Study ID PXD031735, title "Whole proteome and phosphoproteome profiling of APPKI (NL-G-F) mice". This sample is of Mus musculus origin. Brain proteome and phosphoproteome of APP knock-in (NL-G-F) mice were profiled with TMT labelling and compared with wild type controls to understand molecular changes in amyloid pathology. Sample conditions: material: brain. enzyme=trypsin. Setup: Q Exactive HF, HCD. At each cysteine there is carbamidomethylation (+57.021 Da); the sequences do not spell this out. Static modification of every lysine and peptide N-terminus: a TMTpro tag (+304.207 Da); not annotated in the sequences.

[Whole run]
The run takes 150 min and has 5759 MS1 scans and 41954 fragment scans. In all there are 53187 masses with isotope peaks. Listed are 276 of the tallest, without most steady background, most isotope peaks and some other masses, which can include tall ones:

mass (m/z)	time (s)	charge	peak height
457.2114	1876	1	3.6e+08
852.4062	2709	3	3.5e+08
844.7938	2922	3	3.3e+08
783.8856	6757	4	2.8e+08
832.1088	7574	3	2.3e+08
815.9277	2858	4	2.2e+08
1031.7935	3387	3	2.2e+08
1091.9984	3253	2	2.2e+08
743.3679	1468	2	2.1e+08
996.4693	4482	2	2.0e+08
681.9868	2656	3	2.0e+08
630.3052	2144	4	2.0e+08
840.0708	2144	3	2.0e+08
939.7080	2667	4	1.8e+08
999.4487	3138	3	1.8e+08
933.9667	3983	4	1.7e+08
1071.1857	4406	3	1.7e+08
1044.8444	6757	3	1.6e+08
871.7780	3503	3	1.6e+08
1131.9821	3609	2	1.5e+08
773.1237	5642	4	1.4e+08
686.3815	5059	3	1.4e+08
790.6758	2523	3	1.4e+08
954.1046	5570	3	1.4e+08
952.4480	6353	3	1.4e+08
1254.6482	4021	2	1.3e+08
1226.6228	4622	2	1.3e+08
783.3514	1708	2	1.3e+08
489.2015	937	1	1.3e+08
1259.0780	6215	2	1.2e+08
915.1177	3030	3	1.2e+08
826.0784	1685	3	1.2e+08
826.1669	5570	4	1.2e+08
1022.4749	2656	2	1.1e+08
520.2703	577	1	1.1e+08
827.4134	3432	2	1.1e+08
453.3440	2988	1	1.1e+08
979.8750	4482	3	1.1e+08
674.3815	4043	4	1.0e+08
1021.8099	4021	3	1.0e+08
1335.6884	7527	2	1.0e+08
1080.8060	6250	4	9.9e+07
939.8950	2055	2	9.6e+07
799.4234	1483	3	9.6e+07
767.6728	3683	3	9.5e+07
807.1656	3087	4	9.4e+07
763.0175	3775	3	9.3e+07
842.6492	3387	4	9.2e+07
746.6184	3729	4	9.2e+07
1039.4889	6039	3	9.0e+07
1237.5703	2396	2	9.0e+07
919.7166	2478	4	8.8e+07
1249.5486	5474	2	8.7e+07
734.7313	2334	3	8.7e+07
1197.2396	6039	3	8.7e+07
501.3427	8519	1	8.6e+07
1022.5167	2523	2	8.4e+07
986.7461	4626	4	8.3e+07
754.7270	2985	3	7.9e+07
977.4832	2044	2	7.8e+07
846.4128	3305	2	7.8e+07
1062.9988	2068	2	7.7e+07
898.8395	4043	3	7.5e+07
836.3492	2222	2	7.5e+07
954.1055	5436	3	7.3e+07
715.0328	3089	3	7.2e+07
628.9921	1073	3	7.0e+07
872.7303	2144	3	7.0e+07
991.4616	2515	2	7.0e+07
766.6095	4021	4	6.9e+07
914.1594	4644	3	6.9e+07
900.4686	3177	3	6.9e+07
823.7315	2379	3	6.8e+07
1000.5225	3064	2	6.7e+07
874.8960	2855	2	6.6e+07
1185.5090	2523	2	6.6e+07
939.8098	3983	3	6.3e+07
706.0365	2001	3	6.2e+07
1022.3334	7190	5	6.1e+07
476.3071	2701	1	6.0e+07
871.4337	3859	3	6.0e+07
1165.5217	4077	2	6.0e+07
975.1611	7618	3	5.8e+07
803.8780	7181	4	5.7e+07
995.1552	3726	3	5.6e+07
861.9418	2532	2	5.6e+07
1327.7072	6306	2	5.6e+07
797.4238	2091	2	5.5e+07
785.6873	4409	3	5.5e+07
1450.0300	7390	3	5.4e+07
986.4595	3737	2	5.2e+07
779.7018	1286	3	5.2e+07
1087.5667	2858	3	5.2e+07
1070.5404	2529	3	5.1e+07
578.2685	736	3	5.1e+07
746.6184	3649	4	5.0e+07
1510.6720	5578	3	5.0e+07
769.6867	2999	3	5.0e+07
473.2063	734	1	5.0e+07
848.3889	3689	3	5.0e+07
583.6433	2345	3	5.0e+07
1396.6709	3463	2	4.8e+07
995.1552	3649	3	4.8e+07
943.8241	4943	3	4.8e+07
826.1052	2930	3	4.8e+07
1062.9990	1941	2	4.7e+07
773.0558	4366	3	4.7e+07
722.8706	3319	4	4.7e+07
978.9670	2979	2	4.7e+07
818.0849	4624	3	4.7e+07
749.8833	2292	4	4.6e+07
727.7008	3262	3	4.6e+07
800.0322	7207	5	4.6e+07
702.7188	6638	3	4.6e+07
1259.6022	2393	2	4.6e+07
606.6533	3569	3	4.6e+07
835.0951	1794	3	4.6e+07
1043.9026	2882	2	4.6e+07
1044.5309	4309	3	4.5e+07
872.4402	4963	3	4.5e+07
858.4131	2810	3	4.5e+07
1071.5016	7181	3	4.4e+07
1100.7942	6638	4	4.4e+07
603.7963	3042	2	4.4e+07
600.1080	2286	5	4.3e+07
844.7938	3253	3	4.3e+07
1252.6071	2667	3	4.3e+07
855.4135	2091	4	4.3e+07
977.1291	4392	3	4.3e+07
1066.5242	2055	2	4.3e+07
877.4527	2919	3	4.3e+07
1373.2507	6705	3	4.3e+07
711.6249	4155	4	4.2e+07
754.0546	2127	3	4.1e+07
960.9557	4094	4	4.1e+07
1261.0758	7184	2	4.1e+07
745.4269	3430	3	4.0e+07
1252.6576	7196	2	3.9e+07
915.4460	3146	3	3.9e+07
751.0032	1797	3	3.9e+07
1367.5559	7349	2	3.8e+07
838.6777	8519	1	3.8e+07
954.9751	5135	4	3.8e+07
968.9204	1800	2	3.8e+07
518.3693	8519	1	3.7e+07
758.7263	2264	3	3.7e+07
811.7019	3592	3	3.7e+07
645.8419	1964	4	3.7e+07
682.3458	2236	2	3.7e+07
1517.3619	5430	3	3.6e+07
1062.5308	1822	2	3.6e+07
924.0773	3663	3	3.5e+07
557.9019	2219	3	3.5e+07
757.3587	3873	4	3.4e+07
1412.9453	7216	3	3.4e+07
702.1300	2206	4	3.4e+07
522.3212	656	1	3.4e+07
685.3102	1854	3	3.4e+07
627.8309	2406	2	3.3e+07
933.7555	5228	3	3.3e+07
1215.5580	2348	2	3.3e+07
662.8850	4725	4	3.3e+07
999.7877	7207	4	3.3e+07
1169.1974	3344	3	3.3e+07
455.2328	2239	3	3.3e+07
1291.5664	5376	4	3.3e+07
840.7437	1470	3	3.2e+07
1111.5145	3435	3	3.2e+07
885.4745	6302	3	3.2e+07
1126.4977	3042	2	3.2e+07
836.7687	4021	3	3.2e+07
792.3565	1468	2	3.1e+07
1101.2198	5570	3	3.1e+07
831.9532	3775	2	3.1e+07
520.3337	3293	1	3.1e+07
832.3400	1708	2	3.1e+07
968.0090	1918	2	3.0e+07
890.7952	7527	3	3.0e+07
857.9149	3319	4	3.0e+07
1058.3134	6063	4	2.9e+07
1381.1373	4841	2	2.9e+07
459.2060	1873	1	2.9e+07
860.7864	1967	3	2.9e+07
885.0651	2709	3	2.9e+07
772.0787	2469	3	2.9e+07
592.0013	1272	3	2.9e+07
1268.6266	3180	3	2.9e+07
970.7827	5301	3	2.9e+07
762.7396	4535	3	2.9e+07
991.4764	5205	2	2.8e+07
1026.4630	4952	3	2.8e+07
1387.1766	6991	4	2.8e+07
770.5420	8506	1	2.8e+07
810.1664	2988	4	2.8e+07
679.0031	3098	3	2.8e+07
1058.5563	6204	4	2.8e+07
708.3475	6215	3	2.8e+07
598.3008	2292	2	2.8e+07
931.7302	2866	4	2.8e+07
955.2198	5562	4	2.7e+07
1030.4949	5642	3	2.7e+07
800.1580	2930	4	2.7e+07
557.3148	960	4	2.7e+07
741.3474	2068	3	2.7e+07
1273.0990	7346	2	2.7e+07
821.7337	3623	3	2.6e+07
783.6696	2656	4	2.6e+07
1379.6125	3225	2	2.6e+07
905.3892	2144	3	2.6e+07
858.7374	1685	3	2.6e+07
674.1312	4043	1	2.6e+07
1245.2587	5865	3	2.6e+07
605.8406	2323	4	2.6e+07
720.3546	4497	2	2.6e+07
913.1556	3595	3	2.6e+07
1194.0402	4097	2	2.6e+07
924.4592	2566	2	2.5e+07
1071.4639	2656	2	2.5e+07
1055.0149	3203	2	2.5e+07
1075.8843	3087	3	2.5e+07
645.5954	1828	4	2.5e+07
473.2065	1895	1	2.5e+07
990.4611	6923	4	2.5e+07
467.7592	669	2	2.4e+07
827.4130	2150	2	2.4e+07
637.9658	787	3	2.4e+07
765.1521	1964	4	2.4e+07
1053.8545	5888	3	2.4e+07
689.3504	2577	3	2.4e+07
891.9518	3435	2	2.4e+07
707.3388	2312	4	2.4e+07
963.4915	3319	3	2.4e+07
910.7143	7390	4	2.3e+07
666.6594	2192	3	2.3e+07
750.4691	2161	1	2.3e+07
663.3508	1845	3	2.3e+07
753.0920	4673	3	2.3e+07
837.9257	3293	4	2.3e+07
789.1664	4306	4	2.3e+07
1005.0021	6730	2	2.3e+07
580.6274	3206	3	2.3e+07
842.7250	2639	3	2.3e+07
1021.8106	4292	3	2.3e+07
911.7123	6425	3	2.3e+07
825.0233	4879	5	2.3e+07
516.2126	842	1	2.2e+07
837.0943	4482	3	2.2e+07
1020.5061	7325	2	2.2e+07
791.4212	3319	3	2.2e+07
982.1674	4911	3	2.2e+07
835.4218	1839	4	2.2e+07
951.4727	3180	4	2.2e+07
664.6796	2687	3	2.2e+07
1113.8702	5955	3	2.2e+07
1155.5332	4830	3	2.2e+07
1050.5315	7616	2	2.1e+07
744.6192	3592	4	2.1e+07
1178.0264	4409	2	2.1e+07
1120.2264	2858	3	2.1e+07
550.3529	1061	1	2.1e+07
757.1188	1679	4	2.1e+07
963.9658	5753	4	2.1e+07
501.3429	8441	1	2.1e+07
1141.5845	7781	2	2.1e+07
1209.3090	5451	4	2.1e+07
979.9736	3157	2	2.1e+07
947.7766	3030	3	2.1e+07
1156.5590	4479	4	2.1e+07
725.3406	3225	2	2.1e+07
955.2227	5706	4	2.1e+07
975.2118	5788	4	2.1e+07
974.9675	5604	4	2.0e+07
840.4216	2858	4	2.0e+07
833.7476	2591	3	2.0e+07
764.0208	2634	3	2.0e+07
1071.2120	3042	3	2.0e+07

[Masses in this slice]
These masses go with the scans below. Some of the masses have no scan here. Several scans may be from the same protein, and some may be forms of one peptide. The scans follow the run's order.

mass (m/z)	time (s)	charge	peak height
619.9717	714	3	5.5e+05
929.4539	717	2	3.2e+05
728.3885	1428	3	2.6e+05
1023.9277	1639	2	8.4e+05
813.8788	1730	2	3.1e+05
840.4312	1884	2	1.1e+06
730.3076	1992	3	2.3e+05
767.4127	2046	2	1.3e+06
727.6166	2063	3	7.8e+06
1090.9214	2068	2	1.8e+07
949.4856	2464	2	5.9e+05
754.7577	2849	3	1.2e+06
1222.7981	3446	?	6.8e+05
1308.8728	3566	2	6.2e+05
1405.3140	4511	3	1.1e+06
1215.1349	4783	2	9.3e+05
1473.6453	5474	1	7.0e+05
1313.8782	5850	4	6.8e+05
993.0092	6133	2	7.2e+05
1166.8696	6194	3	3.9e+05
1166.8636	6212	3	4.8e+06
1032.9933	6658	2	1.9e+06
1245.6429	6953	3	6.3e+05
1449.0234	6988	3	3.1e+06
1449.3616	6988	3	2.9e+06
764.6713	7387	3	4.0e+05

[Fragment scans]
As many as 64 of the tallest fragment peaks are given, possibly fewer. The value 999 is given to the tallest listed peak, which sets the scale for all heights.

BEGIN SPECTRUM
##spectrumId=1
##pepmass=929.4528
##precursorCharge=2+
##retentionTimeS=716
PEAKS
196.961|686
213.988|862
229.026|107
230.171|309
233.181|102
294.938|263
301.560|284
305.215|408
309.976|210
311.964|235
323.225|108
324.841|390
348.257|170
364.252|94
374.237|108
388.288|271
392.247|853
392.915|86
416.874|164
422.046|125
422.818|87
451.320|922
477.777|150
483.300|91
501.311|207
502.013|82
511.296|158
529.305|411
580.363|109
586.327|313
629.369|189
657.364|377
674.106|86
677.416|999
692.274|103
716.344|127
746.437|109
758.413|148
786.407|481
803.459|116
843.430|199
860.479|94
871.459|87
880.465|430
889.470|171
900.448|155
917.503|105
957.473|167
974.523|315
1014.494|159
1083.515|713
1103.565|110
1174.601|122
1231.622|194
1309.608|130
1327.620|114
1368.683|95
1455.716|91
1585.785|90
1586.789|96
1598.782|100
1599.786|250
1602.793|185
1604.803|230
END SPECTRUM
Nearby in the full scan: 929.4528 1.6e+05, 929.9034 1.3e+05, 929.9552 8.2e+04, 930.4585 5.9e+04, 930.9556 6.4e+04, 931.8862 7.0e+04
Candidate peptides:
1. SHGAEGGGGS[Phospho]PEK (0.99)
From: Ubiquitin carboxyl-terminal hydrolase MINDY-1 (Mindy1, Q76LS9)
Marked peaks:
* 451.320 = y1
* 580.363 = y2
* 677.416 = y3
* 392.247 = b1
* 529.305 = b2
* 586.327 = b3
* 657.364 = b4
* 786.407 = b5
* 843.430 = b6
* 900.448 = b7
* 957.473 = b8
* 1014.494 = b9
* 746.437 = y4-H3PO4
* 803.459 = y5-H3PO4
* 860.479 = y6-H3PO4
* 917.503 = y7-H3PO4
* 974.523 = y8-H3PO4
* 1103.565 = y9-H3PO4
* 1174.601 = y10-H3PO4
* 1231.622 = y11-H3PO4
* 1368.683 = y12-H3PO4
* 511.296 = b2-H2O
* 1083.515 = b10-H3PO4
* 1309.608 = b12-H3PO4
* 364.252 = a1
* 501.311 = a2
* 629.369 = a4
* 758.413 = a5
* 880.465 = prec-H3PO4++
* 305.215 = tag ion

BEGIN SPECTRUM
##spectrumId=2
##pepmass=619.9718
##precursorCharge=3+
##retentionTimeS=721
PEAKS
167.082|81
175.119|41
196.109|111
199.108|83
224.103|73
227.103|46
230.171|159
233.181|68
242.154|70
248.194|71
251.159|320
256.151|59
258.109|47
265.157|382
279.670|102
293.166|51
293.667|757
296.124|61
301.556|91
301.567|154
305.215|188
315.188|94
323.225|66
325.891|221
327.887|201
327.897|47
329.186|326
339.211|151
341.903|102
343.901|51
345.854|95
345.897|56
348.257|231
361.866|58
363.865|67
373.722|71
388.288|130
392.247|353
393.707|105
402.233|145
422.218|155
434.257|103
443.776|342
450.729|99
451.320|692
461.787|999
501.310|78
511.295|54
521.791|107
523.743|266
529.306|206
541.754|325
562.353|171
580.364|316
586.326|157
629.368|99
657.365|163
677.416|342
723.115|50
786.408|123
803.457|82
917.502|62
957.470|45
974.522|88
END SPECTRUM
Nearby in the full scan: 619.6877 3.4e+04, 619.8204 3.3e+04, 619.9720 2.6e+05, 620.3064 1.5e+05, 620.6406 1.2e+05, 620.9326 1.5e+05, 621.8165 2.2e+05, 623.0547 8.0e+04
Same neutral mass as scan 1, in a different charge state and at about the same time. Shared peaks include that scan's b2, b3, b4, b5, b8, y1, y2 and y3.
Candidate peptides:
1. SHGAEGGGGS[Phospho]PEK (0.99)
From: Ubiquitin carboxyl-terminal hydrolase MINDY-1 (Mindy1, Q76LS9)
Marked peaks:
* 451.320 = y1
* 580.364 = y2
* 677.416 = y3
* 339.211 = y3++
* 392.247 = b1
* 529.306 = b2
* 265.157 = b2++
* 586.326 = b3
* 293.667 = b3++
* 657.365 = b4
* 329.186 = b4++
* 786.408 = b5
* 393.707 = b5++
* 422.218 = b6++
* 450.729 = b7++
* 957.470 = b8
* 562.353 = y2-H2O
* 373.722 = y4-H3PO4++
* 803.457 = y5-H3PO4
* 402.233 = y5-H3PO4++
* 917.502 = y7-H3PO4
* 974.522 = y8-H3PO4
* 511.295 = b2-H2O
* 256.151 = b2-H2O++
* 501.310 = a2
* 629.368 = a4
* 199.108 = internal PE-CO
* 227.103 = internal PE
* 258.109 = internal GAE
* 305.215 = tag ion

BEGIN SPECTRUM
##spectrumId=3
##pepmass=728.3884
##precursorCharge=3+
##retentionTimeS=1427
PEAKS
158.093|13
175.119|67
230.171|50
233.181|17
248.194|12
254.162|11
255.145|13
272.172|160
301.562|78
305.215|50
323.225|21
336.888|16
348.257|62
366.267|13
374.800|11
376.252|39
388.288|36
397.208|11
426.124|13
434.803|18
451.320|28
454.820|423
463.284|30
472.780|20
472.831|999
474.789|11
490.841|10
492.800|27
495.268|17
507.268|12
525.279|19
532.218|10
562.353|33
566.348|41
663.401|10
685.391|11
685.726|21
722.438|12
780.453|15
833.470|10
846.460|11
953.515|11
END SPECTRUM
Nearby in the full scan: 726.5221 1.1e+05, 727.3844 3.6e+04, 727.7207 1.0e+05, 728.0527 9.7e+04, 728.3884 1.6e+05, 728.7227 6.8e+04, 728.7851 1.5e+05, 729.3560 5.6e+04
Candidate peptides:
1. ASVTSTSTSKPSS[Phospho]PR isolated at M+2 (0.70)
2. ASVTS[Phospho]TSTSKPSSPR isolated at M+2 (0.05)
3. something else (0.25)
From: ubiquitinyl hydrolase 1 (Usp31, E9Q6Y8), if the peptide is right
Marked peaks under the best match:
* 175.119 = y1
* 272.172 = y2
* 376.252 = b1
* 463.284 = b2
* 562.353 = b3
* 663.401 = b4
* 158.093 = y1-NH3
* 254.162 = y2-H2O
* 255.145 = y2-NH3
* 525.279 = y5-H3PO4
* 833.470 = b6-H2O
* 348.257 = a1
* 305.215 = tag ion

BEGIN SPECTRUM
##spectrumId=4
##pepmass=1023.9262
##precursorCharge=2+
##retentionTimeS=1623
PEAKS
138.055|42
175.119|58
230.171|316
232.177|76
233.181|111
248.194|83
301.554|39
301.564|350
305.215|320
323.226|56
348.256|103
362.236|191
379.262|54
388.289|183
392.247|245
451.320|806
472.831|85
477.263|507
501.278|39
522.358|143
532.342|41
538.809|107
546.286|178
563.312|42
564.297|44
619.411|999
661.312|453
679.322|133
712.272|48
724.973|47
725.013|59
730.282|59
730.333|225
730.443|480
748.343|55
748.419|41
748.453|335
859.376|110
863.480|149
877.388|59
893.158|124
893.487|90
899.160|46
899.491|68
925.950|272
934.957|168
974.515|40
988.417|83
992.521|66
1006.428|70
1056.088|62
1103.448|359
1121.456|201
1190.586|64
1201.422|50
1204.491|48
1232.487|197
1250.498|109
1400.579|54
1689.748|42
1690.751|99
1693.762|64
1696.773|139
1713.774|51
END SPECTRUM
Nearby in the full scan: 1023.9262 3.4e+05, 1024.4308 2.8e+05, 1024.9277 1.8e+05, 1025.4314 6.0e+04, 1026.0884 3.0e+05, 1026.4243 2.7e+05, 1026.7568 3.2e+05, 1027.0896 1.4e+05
Candidate peptides:
1. GDS[Phospho]DS[Phospho]EEDEPAK (0.99)
From: Papillary Renal Cell carcinoma (Translocation-associated) (Prcc, Q9EQC8)
Marked peaks:
* 451.320 = y1
* 522.358 = y2
* 619.411 = y3
* 748.453 = y4
* 863.480 = y5
* 992.521 = y6
* 362.236 = b1
* 477.263 = b2
* 730.443 = y4-H2O
* 974.515 = y6-H2O
* 1190.586 = y8-H3PO4
* 546.286 = b3-H3PO4
* 661.312 = b4-H3PO4
* 1201.422 = b8-H3PO4
* 305.215 = tag ion

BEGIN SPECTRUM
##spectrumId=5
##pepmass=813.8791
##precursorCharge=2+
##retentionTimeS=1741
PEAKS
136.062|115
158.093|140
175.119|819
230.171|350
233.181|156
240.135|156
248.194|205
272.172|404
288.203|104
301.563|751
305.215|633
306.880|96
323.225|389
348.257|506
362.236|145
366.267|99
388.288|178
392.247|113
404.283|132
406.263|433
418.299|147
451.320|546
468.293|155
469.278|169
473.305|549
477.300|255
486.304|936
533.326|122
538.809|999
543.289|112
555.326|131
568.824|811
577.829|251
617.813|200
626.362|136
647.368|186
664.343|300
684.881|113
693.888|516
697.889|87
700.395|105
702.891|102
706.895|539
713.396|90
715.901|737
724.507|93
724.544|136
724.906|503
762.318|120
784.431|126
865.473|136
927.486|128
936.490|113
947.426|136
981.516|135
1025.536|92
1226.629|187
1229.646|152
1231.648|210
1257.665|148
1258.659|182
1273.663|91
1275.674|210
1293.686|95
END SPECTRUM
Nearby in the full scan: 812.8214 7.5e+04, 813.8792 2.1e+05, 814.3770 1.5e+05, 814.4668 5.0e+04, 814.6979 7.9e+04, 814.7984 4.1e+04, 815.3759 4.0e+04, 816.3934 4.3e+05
Candidate peptides:
1. TATS[Phospho]ASAS[Phospho]PTLR (0.75)
2. TAT[Phospho]SASAS[Phospho]PTLR (0.20)
From: Auxilin (Dnajc6, Q80TZ3)
Marked peaks under the best match:
* 175.119 = y1
* 288.203 = y2
* 486.304 = y4
* 406.263 = b1
* 477.300 = b2
* 158.093 = y1-NH3
* 468.293 = y4-H2O
* 469.278 = y4-NH3
* 555.326 = y5-H3PO4
* 626.362 = y6-H3PO4
* 713.396 = y7-H3PO4
* 784.431 = y8-H3PO4
* 647.368 = b4-H3PO4
* 305.215 = tag ion

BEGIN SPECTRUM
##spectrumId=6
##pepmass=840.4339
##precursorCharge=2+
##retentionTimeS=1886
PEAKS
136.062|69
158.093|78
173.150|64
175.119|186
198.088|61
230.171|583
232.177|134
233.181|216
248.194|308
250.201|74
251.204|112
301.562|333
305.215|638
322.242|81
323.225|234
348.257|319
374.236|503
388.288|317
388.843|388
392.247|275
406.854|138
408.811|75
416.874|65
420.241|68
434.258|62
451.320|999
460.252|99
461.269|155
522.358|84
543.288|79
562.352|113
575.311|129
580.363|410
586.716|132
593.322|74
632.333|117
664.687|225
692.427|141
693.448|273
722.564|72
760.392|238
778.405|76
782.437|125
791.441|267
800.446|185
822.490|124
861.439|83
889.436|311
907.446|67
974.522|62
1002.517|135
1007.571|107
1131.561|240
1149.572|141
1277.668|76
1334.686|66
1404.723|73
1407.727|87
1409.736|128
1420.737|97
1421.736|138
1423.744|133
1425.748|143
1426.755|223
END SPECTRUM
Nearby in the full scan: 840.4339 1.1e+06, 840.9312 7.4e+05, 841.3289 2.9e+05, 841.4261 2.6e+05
Candidate peptides:
1. SS[Phospho]NGQELEK (0.75)
2. S[Phospho]SNGQELEK (0.25)
From: E3 ubiquitin-protein ligase HUWE1 (Huwe1, Q7TMY8)
Marked peaks under the best match:
* 451.320 = y1
* 580.363 = y2
* 693.448 = y3
* 822.490 = y4
* 1007.571 = y6
* 392.247 = b1
* 562.352 = y2-H2O
* 461.269 = b2-H3PO4
* 575.311 = b3-H3PO4
* 632.333 = b4-H3PO4
* 760.392 = b5-H3PO4
* 889.436 = b6-H3PO4
* 1002.517 = b7-H3PO4
* 1131.561 = b8-H3PO4
* 791.441 = prec-H3PO4++
* 305.215 = tag ion

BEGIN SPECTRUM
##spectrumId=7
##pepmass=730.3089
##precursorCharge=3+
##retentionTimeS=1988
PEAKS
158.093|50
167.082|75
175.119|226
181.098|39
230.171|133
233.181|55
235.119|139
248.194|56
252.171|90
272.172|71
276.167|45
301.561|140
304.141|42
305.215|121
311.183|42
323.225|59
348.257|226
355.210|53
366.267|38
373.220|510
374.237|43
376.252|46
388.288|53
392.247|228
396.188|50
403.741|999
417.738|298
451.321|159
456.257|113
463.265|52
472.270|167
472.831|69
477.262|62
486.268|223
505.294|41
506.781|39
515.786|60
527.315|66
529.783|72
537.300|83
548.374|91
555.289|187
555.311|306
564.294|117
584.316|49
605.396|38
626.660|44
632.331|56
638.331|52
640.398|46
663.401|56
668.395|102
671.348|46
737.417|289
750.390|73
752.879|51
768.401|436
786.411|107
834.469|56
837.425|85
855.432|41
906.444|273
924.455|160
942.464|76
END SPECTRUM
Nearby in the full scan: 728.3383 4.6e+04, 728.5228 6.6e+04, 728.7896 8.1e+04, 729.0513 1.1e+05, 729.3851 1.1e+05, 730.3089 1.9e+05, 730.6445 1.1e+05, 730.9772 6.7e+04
Candidate peptides:
1. SYIS[Phospho]PHSS[Phospho]PSQT[Phospho]PTR (0.55)
2. SYIS[Phospho]PHS[Phospho]SPSQT[Phospho]PTR (0.40)
From: Autophagy related 2B (Atg2b, A0A1Y7VNP1)
Marked peaks under the best match:
* 175.119 = y1
* 276.167 = y2
* 373.220 = y3
* 392.247 = b1
* 555.311 = b2
* 668.395 = b3
* 158.093 = y1-NH3
* 355.210 = y3-H2O
* 456.257 = y4-H3PO4
* 584.316 = y5-H3PO4
* 671.348 = y6-H3PO4
* 768.401 = y7-H3PO4
* 537.300 = b2-H2O
* 737.417 = b4-H3PO4
* 834.469 = b5-H3PO4
* 486.268 = b6-H3PO4++
* 529.783 = b7-H3PO4++
* 527.315 = a2
* 640.398 = a3
* 305.215 = tag ion

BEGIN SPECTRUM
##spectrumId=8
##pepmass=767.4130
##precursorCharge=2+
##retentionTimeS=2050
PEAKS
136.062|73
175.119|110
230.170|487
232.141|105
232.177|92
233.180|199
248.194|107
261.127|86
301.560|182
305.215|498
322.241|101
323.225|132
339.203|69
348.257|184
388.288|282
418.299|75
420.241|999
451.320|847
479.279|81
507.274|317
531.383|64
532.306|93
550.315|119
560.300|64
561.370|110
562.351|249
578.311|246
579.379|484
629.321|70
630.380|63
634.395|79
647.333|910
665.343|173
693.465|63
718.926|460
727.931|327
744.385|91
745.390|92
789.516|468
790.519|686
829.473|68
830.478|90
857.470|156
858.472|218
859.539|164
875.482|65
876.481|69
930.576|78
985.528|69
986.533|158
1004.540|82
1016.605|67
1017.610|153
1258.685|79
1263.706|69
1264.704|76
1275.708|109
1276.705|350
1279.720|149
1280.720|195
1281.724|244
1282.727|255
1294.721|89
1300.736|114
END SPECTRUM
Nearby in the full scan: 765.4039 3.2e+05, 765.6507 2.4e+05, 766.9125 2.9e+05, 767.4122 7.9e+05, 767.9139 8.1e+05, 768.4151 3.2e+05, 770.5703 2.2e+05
Candidate peptides:
1. DSAS[Phospho]PIQK (0.99)
From: Treacle protein (Tcof1, O08784)
Marked peaks:
* 451.320 = y1
* 579.379 = y2
* 789.516 = y4
* 420.241 = b1
* 507.274 = b2
* 578.311 = b3
* 561.370 = y2-H2O
* 562.351 = y2-NH3
* 1016.605 = y7-H3PO4
* 560.300 = b3-H2O
* 647.333 = b4-H3PO4
* 744.385 = b5-H3PO4
* 857.470 = b6-H3PO4
* 985.528 = b7-H3PO4
* 479.279 = a2
* 550.315 = a3
* 339.203 = internal PIQ
* 305.215 = tag ion

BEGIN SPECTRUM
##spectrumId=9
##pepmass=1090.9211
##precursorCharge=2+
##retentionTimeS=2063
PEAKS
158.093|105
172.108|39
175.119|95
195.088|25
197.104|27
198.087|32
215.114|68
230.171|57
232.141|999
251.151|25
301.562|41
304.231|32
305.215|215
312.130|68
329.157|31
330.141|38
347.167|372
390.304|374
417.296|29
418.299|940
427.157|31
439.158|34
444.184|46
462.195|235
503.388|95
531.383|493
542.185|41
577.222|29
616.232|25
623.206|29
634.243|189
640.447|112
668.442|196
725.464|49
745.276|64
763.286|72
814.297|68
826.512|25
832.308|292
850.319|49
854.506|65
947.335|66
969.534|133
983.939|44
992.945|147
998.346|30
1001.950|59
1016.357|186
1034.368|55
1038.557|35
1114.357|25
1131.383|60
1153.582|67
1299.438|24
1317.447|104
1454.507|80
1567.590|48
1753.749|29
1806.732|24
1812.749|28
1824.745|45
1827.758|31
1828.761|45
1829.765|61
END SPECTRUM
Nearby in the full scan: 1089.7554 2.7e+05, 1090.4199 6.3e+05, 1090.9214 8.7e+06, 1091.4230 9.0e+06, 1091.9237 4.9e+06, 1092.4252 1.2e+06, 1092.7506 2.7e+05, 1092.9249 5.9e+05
Candidate peptides:
1. LIHGEDS[Phospho]DS[Phospho]EGDDDGR (0.99)
From: (E3-independent) E2 ubiquitin-conjugating enzyme UBE2O (Ube2o, Q6ZPJ3)
Marked peaks:
* 175.119 = y1
* 232.141 = y2
* 347.167 = y3
* 462.195 = y4
* 577.222 = y5
* 634.243 = y6
* 763.286 = y7
* 418.299 = b1
* 531.383 = b2
* 668.442 = b3
* 725.464 = b4
* 854.506 = b5
* 969.534 = b6
* 158.093 = y1-NH3
* 215.114 = y2-NH3
* 329.157 = y3-H2O
* 330.141 = y3-NH3
* 444.184 = y4-H2O
* 616.232 = y6-H2O
* 745.276 = y7-H2O
* 832.308 = y8-H3PO4
* 947.335 = y9-H3PO4
* 1038.557 = b7-H3PO4
* 1153.582 = b8-H3PO4
* 390.304 = a1
* 503.388 = a2
* 640.447 = a3
* 826.512 = a5
* 195.088 = internal HG
* 251.151 = internal IH
* 439.158 = internal HGED
* 305.215 = tag ion

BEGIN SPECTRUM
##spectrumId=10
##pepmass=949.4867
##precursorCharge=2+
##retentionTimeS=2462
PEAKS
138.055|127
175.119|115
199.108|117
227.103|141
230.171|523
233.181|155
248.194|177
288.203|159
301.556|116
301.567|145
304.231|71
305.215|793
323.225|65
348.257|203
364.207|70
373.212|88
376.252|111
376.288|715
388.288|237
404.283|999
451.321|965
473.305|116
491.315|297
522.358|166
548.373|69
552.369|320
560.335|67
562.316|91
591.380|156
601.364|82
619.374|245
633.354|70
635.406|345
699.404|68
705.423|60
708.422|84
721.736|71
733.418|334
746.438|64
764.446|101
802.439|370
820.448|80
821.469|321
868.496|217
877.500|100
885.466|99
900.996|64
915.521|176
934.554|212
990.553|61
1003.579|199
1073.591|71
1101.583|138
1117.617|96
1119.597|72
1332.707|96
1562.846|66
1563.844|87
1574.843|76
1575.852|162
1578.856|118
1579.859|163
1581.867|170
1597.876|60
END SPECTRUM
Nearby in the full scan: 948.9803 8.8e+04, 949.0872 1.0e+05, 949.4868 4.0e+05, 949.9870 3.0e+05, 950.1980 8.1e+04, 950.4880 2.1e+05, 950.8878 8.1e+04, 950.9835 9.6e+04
Candidate peptides:
1. VSQNS[Phospho]LGEM[Oxidation]TK (0.99)
From: Kinase D-interacting substrate of 220 kDa (Kidins220, E9Q9B7)
Marked peaks:
* 451.321 = y1
* 552.369 = y2
* 699.404 = y3
* 885.466 = y5
* 404.283 = b1
* 491.315 = b2
* 619.374 = b3
* 733.418 = b4
* 635.406 = y3-CH4SO
* 764.446 = y4-CH4SO
* 821.469 = y5-CH4SO
* 934.554 = y6-CH4SO
* 473.305 = b2-H2O
* 601.364 = b3-H2O
* 802.439 = b5-H3PO4
* 915.521 = b6-H3PO4
* 1101.583 = b8-H3PO4
* 376.288 = a1
* 591.380 = a3
* 705.423 = a4
* 305.215 = tag ion

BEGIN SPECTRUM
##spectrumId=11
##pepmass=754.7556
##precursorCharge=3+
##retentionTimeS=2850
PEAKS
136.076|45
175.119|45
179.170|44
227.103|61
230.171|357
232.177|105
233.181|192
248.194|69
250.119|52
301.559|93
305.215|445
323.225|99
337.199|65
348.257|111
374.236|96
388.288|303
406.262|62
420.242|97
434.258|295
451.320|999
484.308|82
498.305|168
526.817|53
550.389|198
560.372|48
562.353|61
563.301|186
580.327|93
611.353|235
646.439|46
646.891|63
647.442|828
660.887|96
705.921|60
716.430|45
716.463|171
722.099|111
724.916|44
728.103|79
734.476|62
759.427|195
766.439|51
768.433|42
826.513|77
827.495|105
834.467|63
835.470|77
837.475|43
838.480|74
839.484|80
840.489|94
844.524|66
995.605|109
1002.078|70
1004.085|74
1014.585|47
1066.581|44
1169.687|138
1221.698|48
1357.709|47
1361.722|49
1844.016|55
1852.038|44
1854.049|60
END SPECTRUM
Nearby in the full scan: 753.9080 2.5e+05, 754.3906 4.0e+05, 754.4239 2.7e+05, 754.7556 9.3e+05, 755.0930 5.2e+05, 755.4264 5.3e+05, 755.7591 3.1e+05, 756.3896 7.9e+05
Candidate peptides:
1. EEKPEVQS[Phospho]PVK (0.99)
From: (E3-independent) E2 ubiquitin-conjugating enzyme UBE2O (Ube2o, Q6ZPJ3)
Marked peaks:
* 451.320 = y1
* 550.389 = y2
* 647.442 = y3
* 434.258 = b1
* 563.301 = b2
* 995.605 = b3
* 498.305 = b3++
* 1221.698 = b5
* 611.353 = b5++
* 660.887 = b6++
* 724.916 = b7++
* 716.463 = y4-H3PO4
* 844.524 = y5-H3PO4
* 1169.687 = y8-H3PO4
* 759.427 = b8-H3PO4++
* 406.262 = a1
* 722.099 = prec-H3PO4+++
* 227.103 = internal PE
* 562.353 = internal EK
* 305.215 = tag ion

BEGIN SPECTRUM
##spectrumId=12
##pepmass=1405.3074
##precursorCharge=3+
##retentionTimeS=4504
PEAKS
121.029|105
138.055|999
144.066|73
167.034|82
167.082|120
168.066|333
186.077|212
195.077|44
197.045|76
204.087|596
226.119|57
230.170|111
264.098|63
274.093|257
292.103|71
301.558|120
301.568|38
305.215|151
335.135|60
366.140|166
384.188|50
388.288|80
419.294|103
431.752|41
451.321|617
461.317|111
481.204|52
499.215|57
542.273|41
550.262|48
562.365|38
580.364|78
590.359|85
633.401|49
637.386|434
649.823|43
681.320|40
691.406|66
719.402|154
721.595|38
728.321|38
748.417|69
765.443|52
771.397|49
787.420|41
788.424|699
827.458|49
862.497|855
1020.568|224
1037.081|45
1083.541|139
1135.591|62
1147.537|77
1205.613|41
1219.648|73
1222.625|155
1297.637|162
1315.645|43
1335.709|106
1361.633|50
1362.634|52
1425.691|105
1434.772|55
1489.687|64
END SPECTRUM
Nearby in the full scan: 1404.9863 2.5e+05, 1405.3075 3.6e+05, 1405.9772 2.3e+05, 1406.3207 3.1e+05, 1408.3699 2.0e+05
Candidate peptides:
1. REES[Phospho]PM[Oxidation]DVDQPS[Phospho]PSAQDTQSIVISDGTPQGEK isolated at M+1 (0.40)
2. REES[Phospho]PM[Oxidation]DVDQPSPSAQDTQS[Phospho]IVISDGTPQGEK isolated at M+1 (0.25)
3. REES[Phospho]PM[Oxidation]DVDQPSPSAQDT[Phospho]QSIVISDGTPQGEK isolated at M+1 (0.20)
4. REES[Phospho]PM[Oxidation]DVDQPSPS[Phospho]AQDTQSIVISDGTPQGEK isolated at M+1 (0.15)
From: E3 ubiquitin-protein ligase HUWE1 (Huwe1, Q7TMY8)
Marked peaks under the best match:
* 451.321 = y1
* 580.364 = y2
* 637.386 = y3
* 765.443 = y4
* 862.497 = y5
* 431.752 = y5++
* 1020.568 = y7
* 1135.591 = y8
* 1222.625 = y9
* 1335.709 = y10
* 1434.772 = y11
* 461.317 = b1
* 590.359 = b2
* 719.402 = b3
* 748.417 = y4-NH3
* 788.424 = b4-H3PO4
* 1147.537 = b7-H3PO4
* 1361.633 = b9-H3PO4
* 681.320 = b9-H3PO4++
* 1489.687 = b10-H3PO4
* 562.365 = a2
* 691.406 = a3
* 226.119 = internal QP
* 384.188 = internal PSAQ
* 499.215 = internal PSAQD
* 305.215 = tag ion
* 1362.634 = b9-H3PO4 isotope

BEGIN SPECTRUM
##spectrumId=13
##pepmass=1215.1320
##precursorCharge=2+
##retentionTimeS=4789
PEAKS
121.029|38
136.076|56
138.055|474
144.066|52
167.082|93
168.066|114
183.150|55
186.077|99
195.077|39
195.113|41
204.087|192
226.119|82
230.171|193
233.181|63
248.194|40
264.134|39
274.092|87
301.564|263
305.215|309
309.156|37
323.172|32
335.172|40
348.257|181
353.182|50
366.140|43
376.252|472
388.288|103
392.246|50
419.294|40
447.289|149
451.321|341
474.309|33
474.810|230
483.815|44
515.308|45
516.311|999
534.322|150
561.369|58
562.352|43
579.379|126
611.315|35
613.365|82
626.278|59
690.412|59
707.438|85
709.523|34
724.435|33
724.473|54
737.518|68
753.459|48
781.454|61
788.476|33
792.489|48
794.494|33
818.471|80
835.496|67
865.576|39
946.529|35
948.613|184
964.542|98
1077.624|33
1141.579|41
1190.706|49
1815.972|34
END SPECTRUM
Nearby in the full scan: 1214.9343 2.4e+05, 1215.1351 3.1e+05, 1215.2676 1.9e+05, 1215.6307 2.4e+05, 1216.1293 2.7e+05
Candidate peptides:
1. AAS[Phospho]PPASASDLIEQQQK (0.85)
2. AASPPAS[Phospho]ASDLIEQQQK (0.05)
From: Striatin-interacting protein 1 (Strip1, Q8C079)
Marked peaks under the best match:
* 451.321 = y1
* 579.379 = y2
* 707.438 = y3
* 835.496 = y4
* 964.542 = y5
* 1077.624 = y6
* 1190.706 = y7
* 1815.972 = y14
* 376.252 = b1
* 447.289 = b2
* 561.369 = y2-H2O
* 562.352 = y2-NH3
* 690.412 = y3-NH3
* 818.471 = y4-NH3
* 946.529 = y5-H2O
* 516.311 = b3-H3PO4
* 613.365 = b4-H3PO4
* 781.454 = b6-H3PO4
* 1141.579 = b10-H3PO4
* 348.257 = a1
* 419.294 = a2
* 195.113 = internal PP
* 353.182 = internal PPAS
* 305.215 = tag ion

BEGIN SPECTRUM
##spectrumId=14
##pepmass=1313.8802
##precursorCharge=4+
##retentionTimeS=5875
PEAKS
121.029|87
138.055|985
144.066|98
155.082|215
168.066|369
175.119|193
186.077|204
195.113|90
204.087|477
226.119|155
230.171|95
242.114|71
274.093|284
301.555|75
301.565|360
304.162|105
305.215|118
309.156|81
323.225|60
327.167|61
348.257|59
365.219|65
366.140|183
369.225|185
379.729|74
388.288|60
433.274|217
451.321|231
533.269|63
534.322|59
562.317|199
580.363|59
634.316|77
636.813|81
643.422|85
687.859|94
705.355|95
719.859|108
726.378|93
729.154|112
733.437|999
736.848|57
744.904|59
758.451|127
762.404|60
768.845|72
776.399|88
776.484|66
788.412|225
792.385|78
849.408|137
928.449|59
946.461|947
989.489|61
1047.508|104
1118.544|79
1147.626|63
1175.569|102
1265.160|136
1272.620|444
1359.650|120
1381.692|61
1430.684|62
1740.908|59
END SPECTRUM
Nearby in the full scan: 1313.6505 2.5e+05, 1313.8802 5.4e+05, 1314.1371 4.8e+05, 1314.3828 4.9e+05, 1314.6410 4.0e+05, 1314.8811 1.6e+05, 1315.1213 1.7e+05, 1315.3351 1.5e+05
Candidate peptides: none found

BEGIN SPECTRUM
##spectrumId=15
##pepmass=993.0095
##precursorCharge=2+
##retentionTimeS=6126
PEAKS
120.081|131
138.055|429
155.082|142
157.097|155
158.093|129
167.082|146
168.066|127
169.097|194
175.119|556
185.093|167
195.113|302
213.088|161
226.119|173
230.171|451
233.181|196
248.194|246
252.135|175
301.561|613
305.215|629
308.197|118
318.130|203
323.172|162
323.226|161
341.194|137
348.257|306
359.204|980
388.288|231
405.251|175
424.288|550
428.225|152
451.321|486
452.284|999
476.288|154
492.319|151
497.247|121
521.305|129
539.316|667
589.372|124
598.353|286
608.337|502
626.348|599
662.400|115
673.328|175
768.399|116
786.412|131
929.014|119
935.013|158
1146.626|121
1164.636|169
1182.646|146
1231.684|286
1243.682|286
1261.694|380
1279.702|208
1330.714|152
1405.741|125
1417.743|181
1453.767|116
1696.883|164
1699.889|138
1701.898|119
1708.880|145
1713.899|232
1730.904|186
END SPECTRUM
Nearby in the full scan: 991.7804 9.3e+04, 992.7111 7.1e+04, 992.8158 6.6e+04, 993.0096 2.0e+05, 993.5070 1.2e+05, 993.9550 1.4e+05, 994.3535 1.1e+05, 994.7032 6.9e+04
Candidate peptides:
1. FSSPPPLAIGTSS[Phospho]PSR (0.95)
From: Ras-specific guanine nucleotide-releasing factor 1 (Rasgrf1, P27671)
Marked peaks:
* 175.119 = y1
* 359.204 = y3
* 452.284 = b1
* 539.316 = b2
* 626.348 = b3
* 158.093 = y1-NH3
* 341.194 = y3-H2O
* 428.225 = y4-H3PO4
* 673.328 = y7-H3PO4
* 786.412 = y8-H3PO4
* 1164.636 = y12-H3PO4
* 1261.694 = y13-H3PO4
* 521.305 = b2-H2O
* 608.337 = b3-H2O
* 424.288 = a1
* 598.353 = a3
* 157.097 = internal SP-CO
* 167.082 = internal SP-H2O
* 185.093 = internal SP
* 195.113 = internal PP
* 308.197 = internal PPL
* 405.251 = internal PPPL
* 476.288 = internal PPPLA
* 492.319 = internal PPLAI
* 589.372 = internal PPPLAI
* 120.081 = immonium F
* 305.215 = tag ion

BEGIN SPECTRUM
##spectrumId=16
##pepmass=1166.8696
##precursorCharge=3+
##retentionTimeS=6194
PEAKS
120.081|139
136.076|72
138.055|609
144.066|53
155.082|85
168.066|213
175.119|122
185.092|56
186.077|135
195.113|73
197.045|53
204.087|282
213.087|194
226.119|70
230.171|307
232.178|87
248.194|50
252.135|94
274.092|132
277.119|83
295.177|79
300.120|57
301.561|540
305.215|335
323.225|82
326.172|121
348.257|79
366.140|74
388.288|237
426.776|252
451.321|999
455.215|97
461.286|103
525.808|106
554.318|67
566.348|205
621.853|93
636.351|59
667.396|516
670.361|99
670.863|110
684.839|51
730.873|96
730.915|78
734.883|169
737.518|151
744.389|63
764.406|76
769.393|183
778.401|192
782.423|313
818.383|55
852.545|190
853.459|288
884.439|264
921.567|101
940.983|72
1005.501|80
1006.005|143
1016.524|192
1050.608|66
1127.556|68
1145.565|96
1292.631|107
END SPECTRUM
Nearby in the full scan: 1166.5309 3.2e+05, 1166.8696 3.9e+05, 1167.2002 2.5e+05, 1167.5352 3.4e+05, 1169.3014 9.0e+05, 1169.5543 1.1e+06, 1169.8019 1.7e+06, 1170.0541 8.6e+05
Candidate peptides:
1. KDS[Phospho]EGYSES[Phospho]PDLEFEYADTDK isolated at M+1 (0.75)
2. KDS[Phospho]EGYS[Phospho]ESPDLEFEYADTDK isolated at M+1 (0.20)
From: Striatin-interacting protein 1 (Strip1, Q8C079)
Marked peaks under the best match:
* 451.321 = y1
* 566.348 = y2
* 667.396 = y3
* 782.423 = y4
* 853.459 = y5
* 1016.524 = y6
* 1145.565 = y7
* 1292.631 = y8
* 737.518 = b1
* 852.545 = b2
* 426.776 = b2++
* 684.839 = b6++
* 764.406 = y4-H2O
* 1127.556 = y7-H2O
* 921.567 = b3-H3PO4
* 461.286 = b3-H3PO4++
* 1050.608 = b4-H3PO4
* 525.808 = b4-H3PO4++
* 554.318 = b5-H3PO4++
* 185.092 = internal PD-CO
* 213.087 = internal PD
* 277.119 = internal EF
* 326.172 = internal PDL
* 455.215 = internal PDLE
* 120.081 = immonium F
* 136.076 = immonium Y
* 305.215 = tag ion

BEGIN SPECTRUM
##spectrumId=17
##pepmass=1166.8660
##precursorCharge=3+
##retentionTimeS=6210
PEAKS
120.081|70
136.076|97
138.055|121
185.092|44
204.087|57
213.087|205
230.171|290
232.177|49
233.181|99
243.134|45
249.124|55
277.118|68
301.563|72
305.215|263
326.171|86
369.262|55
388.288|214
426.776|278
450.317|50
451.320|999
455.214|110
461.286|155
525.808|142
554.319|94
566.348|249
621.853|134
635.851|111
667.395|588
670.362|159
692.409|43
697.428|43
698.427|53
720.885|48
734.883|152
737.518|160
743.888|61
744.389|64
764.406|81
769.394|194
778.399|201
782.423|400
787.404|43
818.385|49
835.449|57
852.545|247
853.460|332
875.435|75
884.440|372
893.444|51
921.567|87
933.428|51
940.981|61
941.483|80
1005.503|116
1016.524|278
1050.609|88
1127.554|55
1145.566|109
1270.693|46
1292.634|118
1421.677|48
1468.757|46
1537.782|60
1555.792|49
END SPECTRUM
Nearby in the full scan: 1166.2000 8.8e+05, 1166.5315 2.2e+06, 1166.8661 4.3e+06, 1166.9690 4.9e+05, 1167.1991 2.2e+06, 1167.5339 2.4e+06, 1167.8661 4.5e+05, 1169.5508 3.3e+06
Candidate peptides:
1. KDS[Phospho]EGYSES[Phospho]PDLEFEYADTDK isolated at M+1 (0.95)
From: Striatin-interacting protein 1 (Strip1, Q8C079)
Marked peaks:
* 451.320 = y1
* 566.348 = y2
* 667.395 = y3
* 782.423 = y4
* 853.460 = y5
* 1016.524 = y6
* 1145.566 = y7
* 1292.634 = y8
* 1421.677 = y9
* 737.518 = b1
* 369.262 = b1++
* 852.545 = b2
* 426.776 = b2++
* 764.406 = y4-H2O
* 835.449 = y5-H2O
* 1127.554 = y7-H2O
* 921.567 = b3-H3PO4
* 461.286 = b3-H3PO4++
* 1050.609 = b4-H3PO4
* 525.808 = b4-H3PO4++
* 554.319 = b5-H3PO4++
* 1270.693 = b6-H3PO4
* 635.851 = b6-H3PO4++
* 743.888 = b8-H3PO4++
* 933.428 = b11-H3PO4++
* 185.092 = internal PD-CO
* 213.087 = internal PD
* 243.134 = internal LE
* 249.124 = internal EF-CO
* 277.118 = internal EF
* 326.171 = internal PDL
* 455.214 = internal PDLE
* 120.081 = immonium F
* 136.076 = immonium Y
* 305.215 = tag ion
* 744.389 = b8-H3PO4++ isotope

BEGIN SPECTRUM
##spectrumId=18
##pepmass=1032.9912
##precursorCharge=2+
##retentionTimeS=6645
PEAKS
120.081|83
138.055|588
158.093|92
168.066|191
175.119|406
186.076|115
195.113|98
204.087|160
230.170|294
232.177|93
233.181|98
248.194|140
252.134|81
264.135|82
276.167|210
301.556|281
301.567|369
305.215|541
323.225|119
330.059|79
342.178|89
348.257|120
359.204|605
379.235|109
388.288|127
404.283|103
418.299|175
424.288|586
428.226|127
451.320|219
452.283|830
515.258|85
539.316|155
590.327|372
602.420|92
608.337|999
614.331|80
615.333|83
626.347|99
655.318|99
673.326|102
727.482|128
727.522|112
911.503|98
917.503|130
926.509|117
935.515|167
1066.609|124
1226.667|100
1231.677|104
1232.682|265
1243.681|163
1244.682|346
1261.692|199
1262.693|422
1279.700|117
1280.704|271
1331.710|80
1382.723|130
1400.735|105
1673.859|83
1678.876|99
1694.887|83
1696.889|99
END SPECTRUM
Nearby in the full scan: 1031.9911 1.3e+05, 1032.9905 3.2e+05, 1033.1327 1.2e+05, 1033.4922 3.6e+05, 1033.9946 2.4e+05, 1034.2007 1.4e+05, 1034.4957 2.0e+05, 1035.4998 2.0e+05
Compared with scan 15, the neutral mass is about 79.96 Da heavier. Recurring here: that scan's b1, b2, y1 and y3.
Candidate peptides:
1. FSS[Phospho]PPPLAIGTSS[Phospho]PSR (0.95)
From: Ras-specific guanine nucleotide-releasing factor 1 (Rasgrf1, P27671)
Marked peaks:
* 175.119 = y1
* 359.204 = y3
* 452.283 = b1
* 539.316 = b2
* 158.093 = y1-NH3
* 342.178 = y3-NH3
* 428.226 = y4-H3PO4
* 515.258 = y5-H3PO4
* 673.326 = y7-H3PO4
* 1261.692 = y13-H3PO4
* 608.337 = b3-H3PO4
* 424.288 = a1
* 379.235 = internal PPLA
* 120.081 = immonium F
* 305.215 = tag ion

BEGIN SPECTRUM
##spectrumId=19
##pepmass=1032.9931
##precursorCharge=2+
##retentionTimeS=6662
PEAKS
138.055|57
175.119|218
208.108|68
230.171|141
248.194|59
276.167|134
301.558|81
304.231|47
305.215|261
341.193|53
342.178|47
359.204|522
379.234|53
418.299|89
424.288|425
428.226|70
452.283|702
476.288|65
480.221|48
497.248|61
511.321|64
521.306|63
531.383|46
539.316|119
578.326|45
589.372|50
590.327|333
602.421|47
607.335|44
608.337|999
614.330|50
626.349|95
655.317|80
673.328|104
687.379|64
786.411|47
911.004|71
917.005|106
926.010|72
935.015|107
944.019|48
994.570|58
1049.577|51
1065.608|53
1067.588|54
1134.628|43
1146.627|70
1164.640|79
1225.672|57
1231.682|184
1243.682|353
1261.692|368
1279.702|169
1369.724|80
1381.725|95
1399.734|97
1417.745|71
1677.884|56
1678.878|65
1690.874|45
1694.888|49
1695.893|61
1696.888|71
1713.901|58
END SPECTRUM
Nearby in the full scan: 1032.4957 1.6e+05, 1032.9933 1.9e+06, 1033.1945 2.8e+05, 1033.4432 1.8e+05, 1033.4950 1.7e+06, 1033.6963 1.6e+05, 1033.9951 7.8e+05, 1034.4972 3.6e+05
Same precursor as scan 18 and at about the same time. The peaks in common include scan 18's b1, b2, y1 and y3.
Candidate peptides:
1. FSS[Phospho]PPPLAIGTSS[Phospho]PSR (0.95)
From: Ras-specific guanine nucleotide-releasing factor 1 (Rasgrf1, P27671)
Marked peaks:
* 175.119 = y1
* 359.204 = y3
* 452.283 = b1
* 539.316 = b2
* 341.193 = y3-H2O
* 342.178 = y3-NH3
* 428.226 = y4-H3PO4
* 673.328 = y7-H3PO4
* 786.411 = y8-H3PO4
* 1067.588 = y11-H3PO4
* 1164.640 = y12-H3PO4
* 1261.692 = y13-H3PO4
* 521.306 = b2-H2O
* 608.337 = b3-H3PO4
* 424.288 = a1
* 511.321 = a2
* 379.234 = internal PPLA
* 476.288 = internal PPPLA
* 589.372 = internal PPPLAI
* 305.215 = tag ion

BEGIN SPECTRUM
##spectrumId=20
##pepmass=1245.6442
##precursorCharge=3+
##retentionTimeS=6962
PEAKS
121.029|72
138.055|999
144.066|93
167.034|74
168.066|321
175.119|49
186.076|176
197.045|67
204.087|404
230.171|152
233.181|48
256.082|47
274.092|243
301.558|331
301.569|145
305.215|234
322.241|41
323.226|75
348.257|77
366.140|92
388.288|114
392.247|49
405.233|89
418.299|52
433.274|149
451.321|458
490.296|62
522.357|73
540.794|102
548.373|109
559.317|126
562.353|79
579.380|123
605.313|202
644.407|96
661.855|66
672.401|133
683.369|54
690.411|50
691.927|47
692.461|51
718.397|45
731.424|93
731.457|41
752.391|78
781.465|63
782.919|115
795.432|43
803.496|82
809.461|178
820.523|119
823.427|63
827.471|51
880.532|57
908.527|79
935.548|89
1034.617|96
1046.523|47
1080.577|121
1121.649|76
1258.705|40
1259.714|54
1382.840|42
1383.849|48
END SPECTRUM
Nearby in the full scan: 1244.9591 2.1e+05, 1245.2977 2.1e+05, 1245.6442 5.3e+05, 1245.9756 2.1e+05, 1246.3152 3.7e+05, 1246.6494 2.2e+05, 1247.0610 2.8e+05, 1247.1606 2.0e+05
Candidate peptides:
1. QGS[Phospho]LHVGDEILEINGTNVTNHSVDQLQK isolated at M+1 (0.99)
From: 55 kDa erythrocyte membrane protein (Mpp1, P70290)
Marked peaks:
* 451.321 = y1
* 579.380 = y2
* 692.461 = y3
* 820.523 = y4
* 935.548 = y5
* 1034.617 = y6
* 1121.649 = y7
* 1258.705 = y8
* 433.274 = b1
* 490.296 = b2
* 562.353 = y2-NH3
* 803.496 = y4-NH3
* 559.317 = b3-H3PO4
* 672.401 = b4-H3PO4
* 809.461 = b5-H3PO4
* 405.233 = b5-H3PO4++
* 908.527 = b6-H3PO4
* 1080.577 = b8-H3PO4
* 540.794 = b8-H3PO4++
* 605.313 = b9-H3PO4++
* 661.855 = b10-H3PO4++
* 718.397 = b11-H3PO4++
* 782.919 = b12-H3PO4++
* 305.215 = tag ion
* 1259.714 = y8 isotope

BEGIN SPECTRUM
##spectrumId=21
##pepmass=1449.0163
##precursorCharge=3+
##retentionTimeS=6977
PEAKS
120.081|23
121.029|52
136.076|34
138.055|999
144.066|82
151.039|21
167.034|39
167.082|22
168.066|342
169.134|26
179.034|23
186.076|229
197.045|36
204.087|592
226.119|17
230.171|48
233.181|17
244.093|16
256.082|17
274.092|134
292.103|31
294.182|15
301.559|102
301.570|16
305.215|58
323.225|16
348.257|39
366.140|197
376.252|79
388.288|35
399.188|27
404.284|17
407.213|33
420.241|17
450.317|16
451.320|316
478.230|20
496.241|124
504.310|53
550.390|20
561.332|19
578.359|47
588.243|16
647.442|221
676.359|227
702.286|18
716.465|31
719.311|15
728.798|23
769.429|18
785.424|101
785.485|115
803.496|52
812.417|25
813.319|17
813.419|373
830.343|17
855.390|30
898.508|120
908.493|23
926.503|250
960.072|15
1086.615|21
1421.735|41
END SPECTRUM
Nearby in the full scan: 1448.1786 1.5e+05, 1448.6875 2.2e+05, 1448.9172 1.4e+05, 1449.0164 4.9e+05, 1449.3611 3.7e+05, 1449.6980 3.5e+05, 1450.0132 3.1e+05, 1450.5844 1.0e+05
Candidate peptides:
1. AQGDHLPPVSDPFDNNNQIAYVDQSDSVDSS[Phospho]PVK isolated at M+1 (0.75)
2. AQGDHLPPVSDPFDNNNQIAYVDQSDSVDS[Phospho]SPVK isolated at M+1 (0.10)
3. something else (0.15)
From: ubiquitinyl hydrolase 1 (Usp31, E9Q6Y8)
Marked peaks under the best match:
* 451.320 = y1
* 550.390 = y2
* 647.442 = y3
* 376.252 = b1
* 504.310 = b2
* 561.332 = b3
* 676.359 = b4
* 813.419 = b5
* 407.213 = b5++
* 926.503 = b6
* 1421.735 = b11
* 716.465 = y4-H3PO4
* 803.496 = y5-H3PO4
* 908.493 = b6-H2O
* 348.257 = a1
* 785.424 = a5
* 898.508 = a6
* 294.182 = internal PPV
* 399.188 = internal PVSD
* 496.241 = internal PPVSD
* 588.243 = internal PFDNN
* 702.286 = internal PFDNNN
* 120.081 = immonium F
* 136.076 = immonium Y
* 305.215 = tag ion

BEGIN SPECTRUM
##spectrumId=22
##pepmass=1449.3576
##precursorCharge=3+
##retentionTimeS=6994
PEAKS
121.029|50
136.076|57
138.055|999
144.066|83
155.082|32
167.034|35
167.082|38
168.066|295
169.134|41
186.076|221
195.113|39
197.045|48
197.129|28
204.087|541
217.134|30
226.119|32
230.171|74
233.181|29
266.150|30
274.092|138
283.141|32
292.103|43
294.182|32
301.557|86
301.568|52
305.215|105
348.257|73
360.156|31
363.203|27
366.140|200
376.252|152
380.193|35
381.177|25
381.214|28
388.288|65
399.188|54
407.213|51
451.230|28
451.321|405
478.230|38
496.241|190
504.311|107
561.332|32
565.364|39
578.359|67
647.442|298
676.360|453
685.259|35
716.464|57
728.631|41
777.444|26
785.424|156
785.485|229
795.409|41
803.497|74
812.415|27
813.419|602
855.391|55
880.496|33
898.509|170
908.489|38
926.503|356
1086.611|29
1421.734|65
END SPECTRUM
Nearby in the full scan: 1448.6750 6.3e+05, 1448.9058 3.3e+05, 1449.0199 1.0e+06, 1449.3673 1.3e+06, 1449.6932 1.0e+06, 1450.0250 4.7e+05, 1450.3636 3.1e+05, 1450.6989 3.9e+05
Candidate peptides:
1. AQGDHLPPVSDPFDNNNQIAYVDQSDSVDSS[Phospho]PVK isolated at M+2 (0.75)
2. something else (0.25)
From: ubiquitinyl hydrolase 1 (Usp31, E9Q6Y8), if the peptide is right
Marked peaks:
* 451.321 = y1
* 647.442 = y3
* 376.252 = b1
* 504.311 = b2
* 561.332 = b3
* 676.360 = b4
* 813.419 = b5
* 407.213 = b5++
* 926.503 = b6
* 1421.734 = b11
* 716.464 = y4-H3PO4
* 803.497 = y5-H3PO4
* 795.409 = b5-H2O
* 908.489 = b6-H2O
* 348.257 = a1
* 785.424 = a5
* 898.509 = a6
* 294.182 = internal PPV
* 360.156 = internal DPF
* 381.214 = internal PPVS
* 399.188 = internal PVSD
* 496.241 = internal PPVSD
* 136.076 = immonium Y
* 305.215 = tag ion

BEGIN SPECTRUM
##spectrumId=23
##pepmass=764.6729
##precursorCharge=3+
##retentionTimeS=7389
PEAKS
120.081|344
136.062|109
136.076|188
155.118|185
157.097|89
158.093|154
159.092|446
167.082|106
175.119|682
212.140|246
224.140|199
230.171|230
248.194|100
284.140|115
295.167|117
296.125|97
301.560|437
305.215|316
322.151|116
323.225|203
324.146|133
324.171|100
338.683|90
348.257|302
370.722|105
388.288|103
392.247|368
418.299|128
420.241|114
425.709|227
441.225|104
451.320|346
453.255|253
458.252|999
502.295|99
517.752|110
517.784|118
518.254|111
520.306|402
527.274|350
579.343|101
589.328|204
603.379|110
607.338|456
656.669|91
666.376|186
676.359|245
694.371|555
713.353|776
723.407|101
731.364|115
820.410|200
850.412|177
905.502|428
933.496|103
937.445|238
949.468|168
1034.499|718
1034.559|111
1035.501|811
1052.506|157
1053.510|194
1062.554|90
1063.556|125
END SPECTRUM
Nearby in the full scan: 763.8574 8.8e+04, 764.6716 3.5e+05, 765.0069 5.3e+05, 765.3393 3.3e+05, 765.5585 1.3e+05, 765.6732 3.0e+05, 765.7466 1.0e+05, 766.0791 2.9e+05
Candidate peptides:
1. SQSSWS[Phospho]LPSHWS[Phospho]PWR (0.95)
From: ubiquitinyl hydrolase 1 (Usp31, E9Q6Y8)
Marked peaks:
* 175.119 = y1
* 458.252 = y3
* 392.247 = b1
* 520.306 = b2
* 607.338 = b3
* 694.371 = b4
* 158.093 = y1-NH3
* 441.225 = y3-NH3
* 527.274 = y4-H3PO4
* 713.353 = y5-H3PO4
* 850.412 = y6-H3PO4
* 425.709 = y6-H3PO4++
* 937.445 = y7-H3PO4
* 1034.499 = y8-H3PO4
* 517.752 = y8-H3PO4++
* 502.295 = b2-H2O
* 589.328 = b3-H2O
* 676.359 = b4-H2O
* 949.468 = b6-H3PO4
* 1062.554 = b7-H3PO4
* 579.343 = a3
* 666.376 = a4
* 284.140 = internal PW
* 322.151 = internal PSH
* 324.146 = internal HW
* 159.092 = immonium W
* 305.215 = tag ion
* 518.254 = y8-H3PO4++ isotope
* 1035.501 = y8-H3PO4 isotope

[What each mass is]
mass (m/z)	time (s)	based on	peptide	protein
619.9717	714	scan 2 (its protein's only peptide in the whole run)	SHGAEGGGGS[Phospho]PEK	Mindy1 (rests on one peptide)
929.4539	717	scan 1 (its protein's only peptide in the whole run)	SHGAEGGGGS[Phospho]PEK	Mindy1 (rests on one peptide)
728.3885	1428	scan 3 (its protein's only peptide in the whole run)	ASVTSTSTSKPSS[Phospho]PR isolated at M+2 (uncertain)	Usp31, if the peptide is right (rests on one peptide)
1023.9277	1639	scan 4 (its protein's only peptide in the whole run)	GDS[Phospho]DS[Phospho]EEDEPAK	Prcc (rests on one peptide)
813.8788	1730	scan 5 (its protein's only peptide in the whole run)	TATS[Phospho]ASAS[Phospho]PTLR (site uncertain)	Dnajc6 (rests on one peptide)
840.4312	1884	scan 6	SS[Phospho]NGQELEK (site uncertain)	Huwe1
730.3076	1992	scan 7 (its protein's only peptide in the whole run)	SYIS[Phospho]PHSS[Phospho]PSQT[Phospho]PTR (site uncertain)	Atg2b (rests on one peptide)
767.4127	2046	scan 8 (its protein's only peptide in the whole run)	DSAS[Phospho]PIQK	Tcof1 (rests on one peptide)
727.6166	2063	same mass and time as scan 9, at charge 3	LIHGEDS[Phospho]DS[Phospho]EGDDDGR	Ube2o
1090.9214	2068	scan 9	LIHGEDS[Phospho]DS[Phospho]EGDDDGR	Ube2o
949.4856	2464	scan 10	VSQNS[Phospho]LGEM[Oxidation]TK	Kidins220
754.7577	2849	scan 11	EEKPEVQS[Phospho]PVK	Ube2o
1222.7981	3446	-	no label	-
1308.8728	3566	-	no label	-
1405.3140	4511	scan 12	REES[Phospho]PM[Oxidation]DVDQPS[Phospho]PSAQDTQSIVISDGTPQGEK isolated at M+1 (site uncertain)	Huwe1
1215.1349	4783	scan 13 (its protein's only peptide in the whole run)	AAS[Phospho]PPASASDLIEQQQK (site uncertain)	Strip1 (rests on one peptide)
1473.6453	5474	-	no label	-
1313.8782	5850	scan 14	no label	-
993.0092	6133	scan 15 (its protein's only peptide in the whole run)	FSSPPPLAIGTSS[Phospho]PSR	Rasgrf1 (rests on one peptide)
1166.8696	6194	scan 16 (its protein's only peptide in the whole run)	KDS[Phospho]EGYSES[Phospho]PDLEFEYADTDK isolated at M+1 (site uncertain)	Strip1 (rests on one peptide)
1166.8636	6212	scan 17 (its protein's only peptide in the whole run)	KDS[Phospho]EGYSES[Phospho]PDLEFEYADTDK isolated at M+1	Strip1 (rests on one peptide)
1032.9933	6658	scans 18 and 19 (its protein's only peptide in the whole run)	FSS[Phospho]PPPLAIGTSS[Phospho]PSR	Rasgrf1 (rests on one peptide)
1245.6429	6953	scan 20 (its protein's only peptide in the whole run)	QGS[Phospho]LHVGDEILEINGTNVTNHSVDQLQK isolated at M+1	Mpp1 (rests on one peptide)
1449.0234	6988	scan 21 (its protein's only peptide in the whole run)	AQGDHLPPVSDPFDNNNQIAYVDQSDSVDSS[Phospho]PVK isolated at M+1 (site uncertain)	Usp31 (rests on one peptide)
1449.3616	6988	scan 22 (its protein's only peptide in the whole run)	AQGDHLPPVSDPFDNNNQIAYVDQSDSVDSS[Phospho]PVK isolated at M+2 (uncertain)	Usp31, if the peptide is right (rests on one peptide)
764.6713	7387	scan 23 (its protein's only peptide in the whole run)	SQSSWS[Phospho]LPSHWS[Phospho]PWR	Usp31 (rests on one peptide)

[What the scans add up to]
- Scans 6 and 12: 2 peptides of E3 ubiquitin-protein ligase HUWE1 (Huwe1, Q7TMY8). These scans cover residues 1694-1702 and 3807-3838 of its 4377 residues.
- Scans 9 and 11: 2 peptides of (E3-independent) E2 ubiquitin-conjugating enzyme UBE2O (Ube2o, Q6ZPJ3). These scans cover residues 76-91 and 886-896 of its 1288 residues.
- Scans 13, 16 and 17: 2 peptides of Striatin-interacting protein 1 (Strip1, Q8C079). These scans cover residues 57-77 and 333-349 of its 837 residues.
- Scans 21 and 23: 2 peptides of ubiquitinyl hydrolase 1 (Usp31, E9Q6Y8). These scans cover residues 672-686 and 964-997 of its 1344 residues. Scans 3 and 22 may belong here too.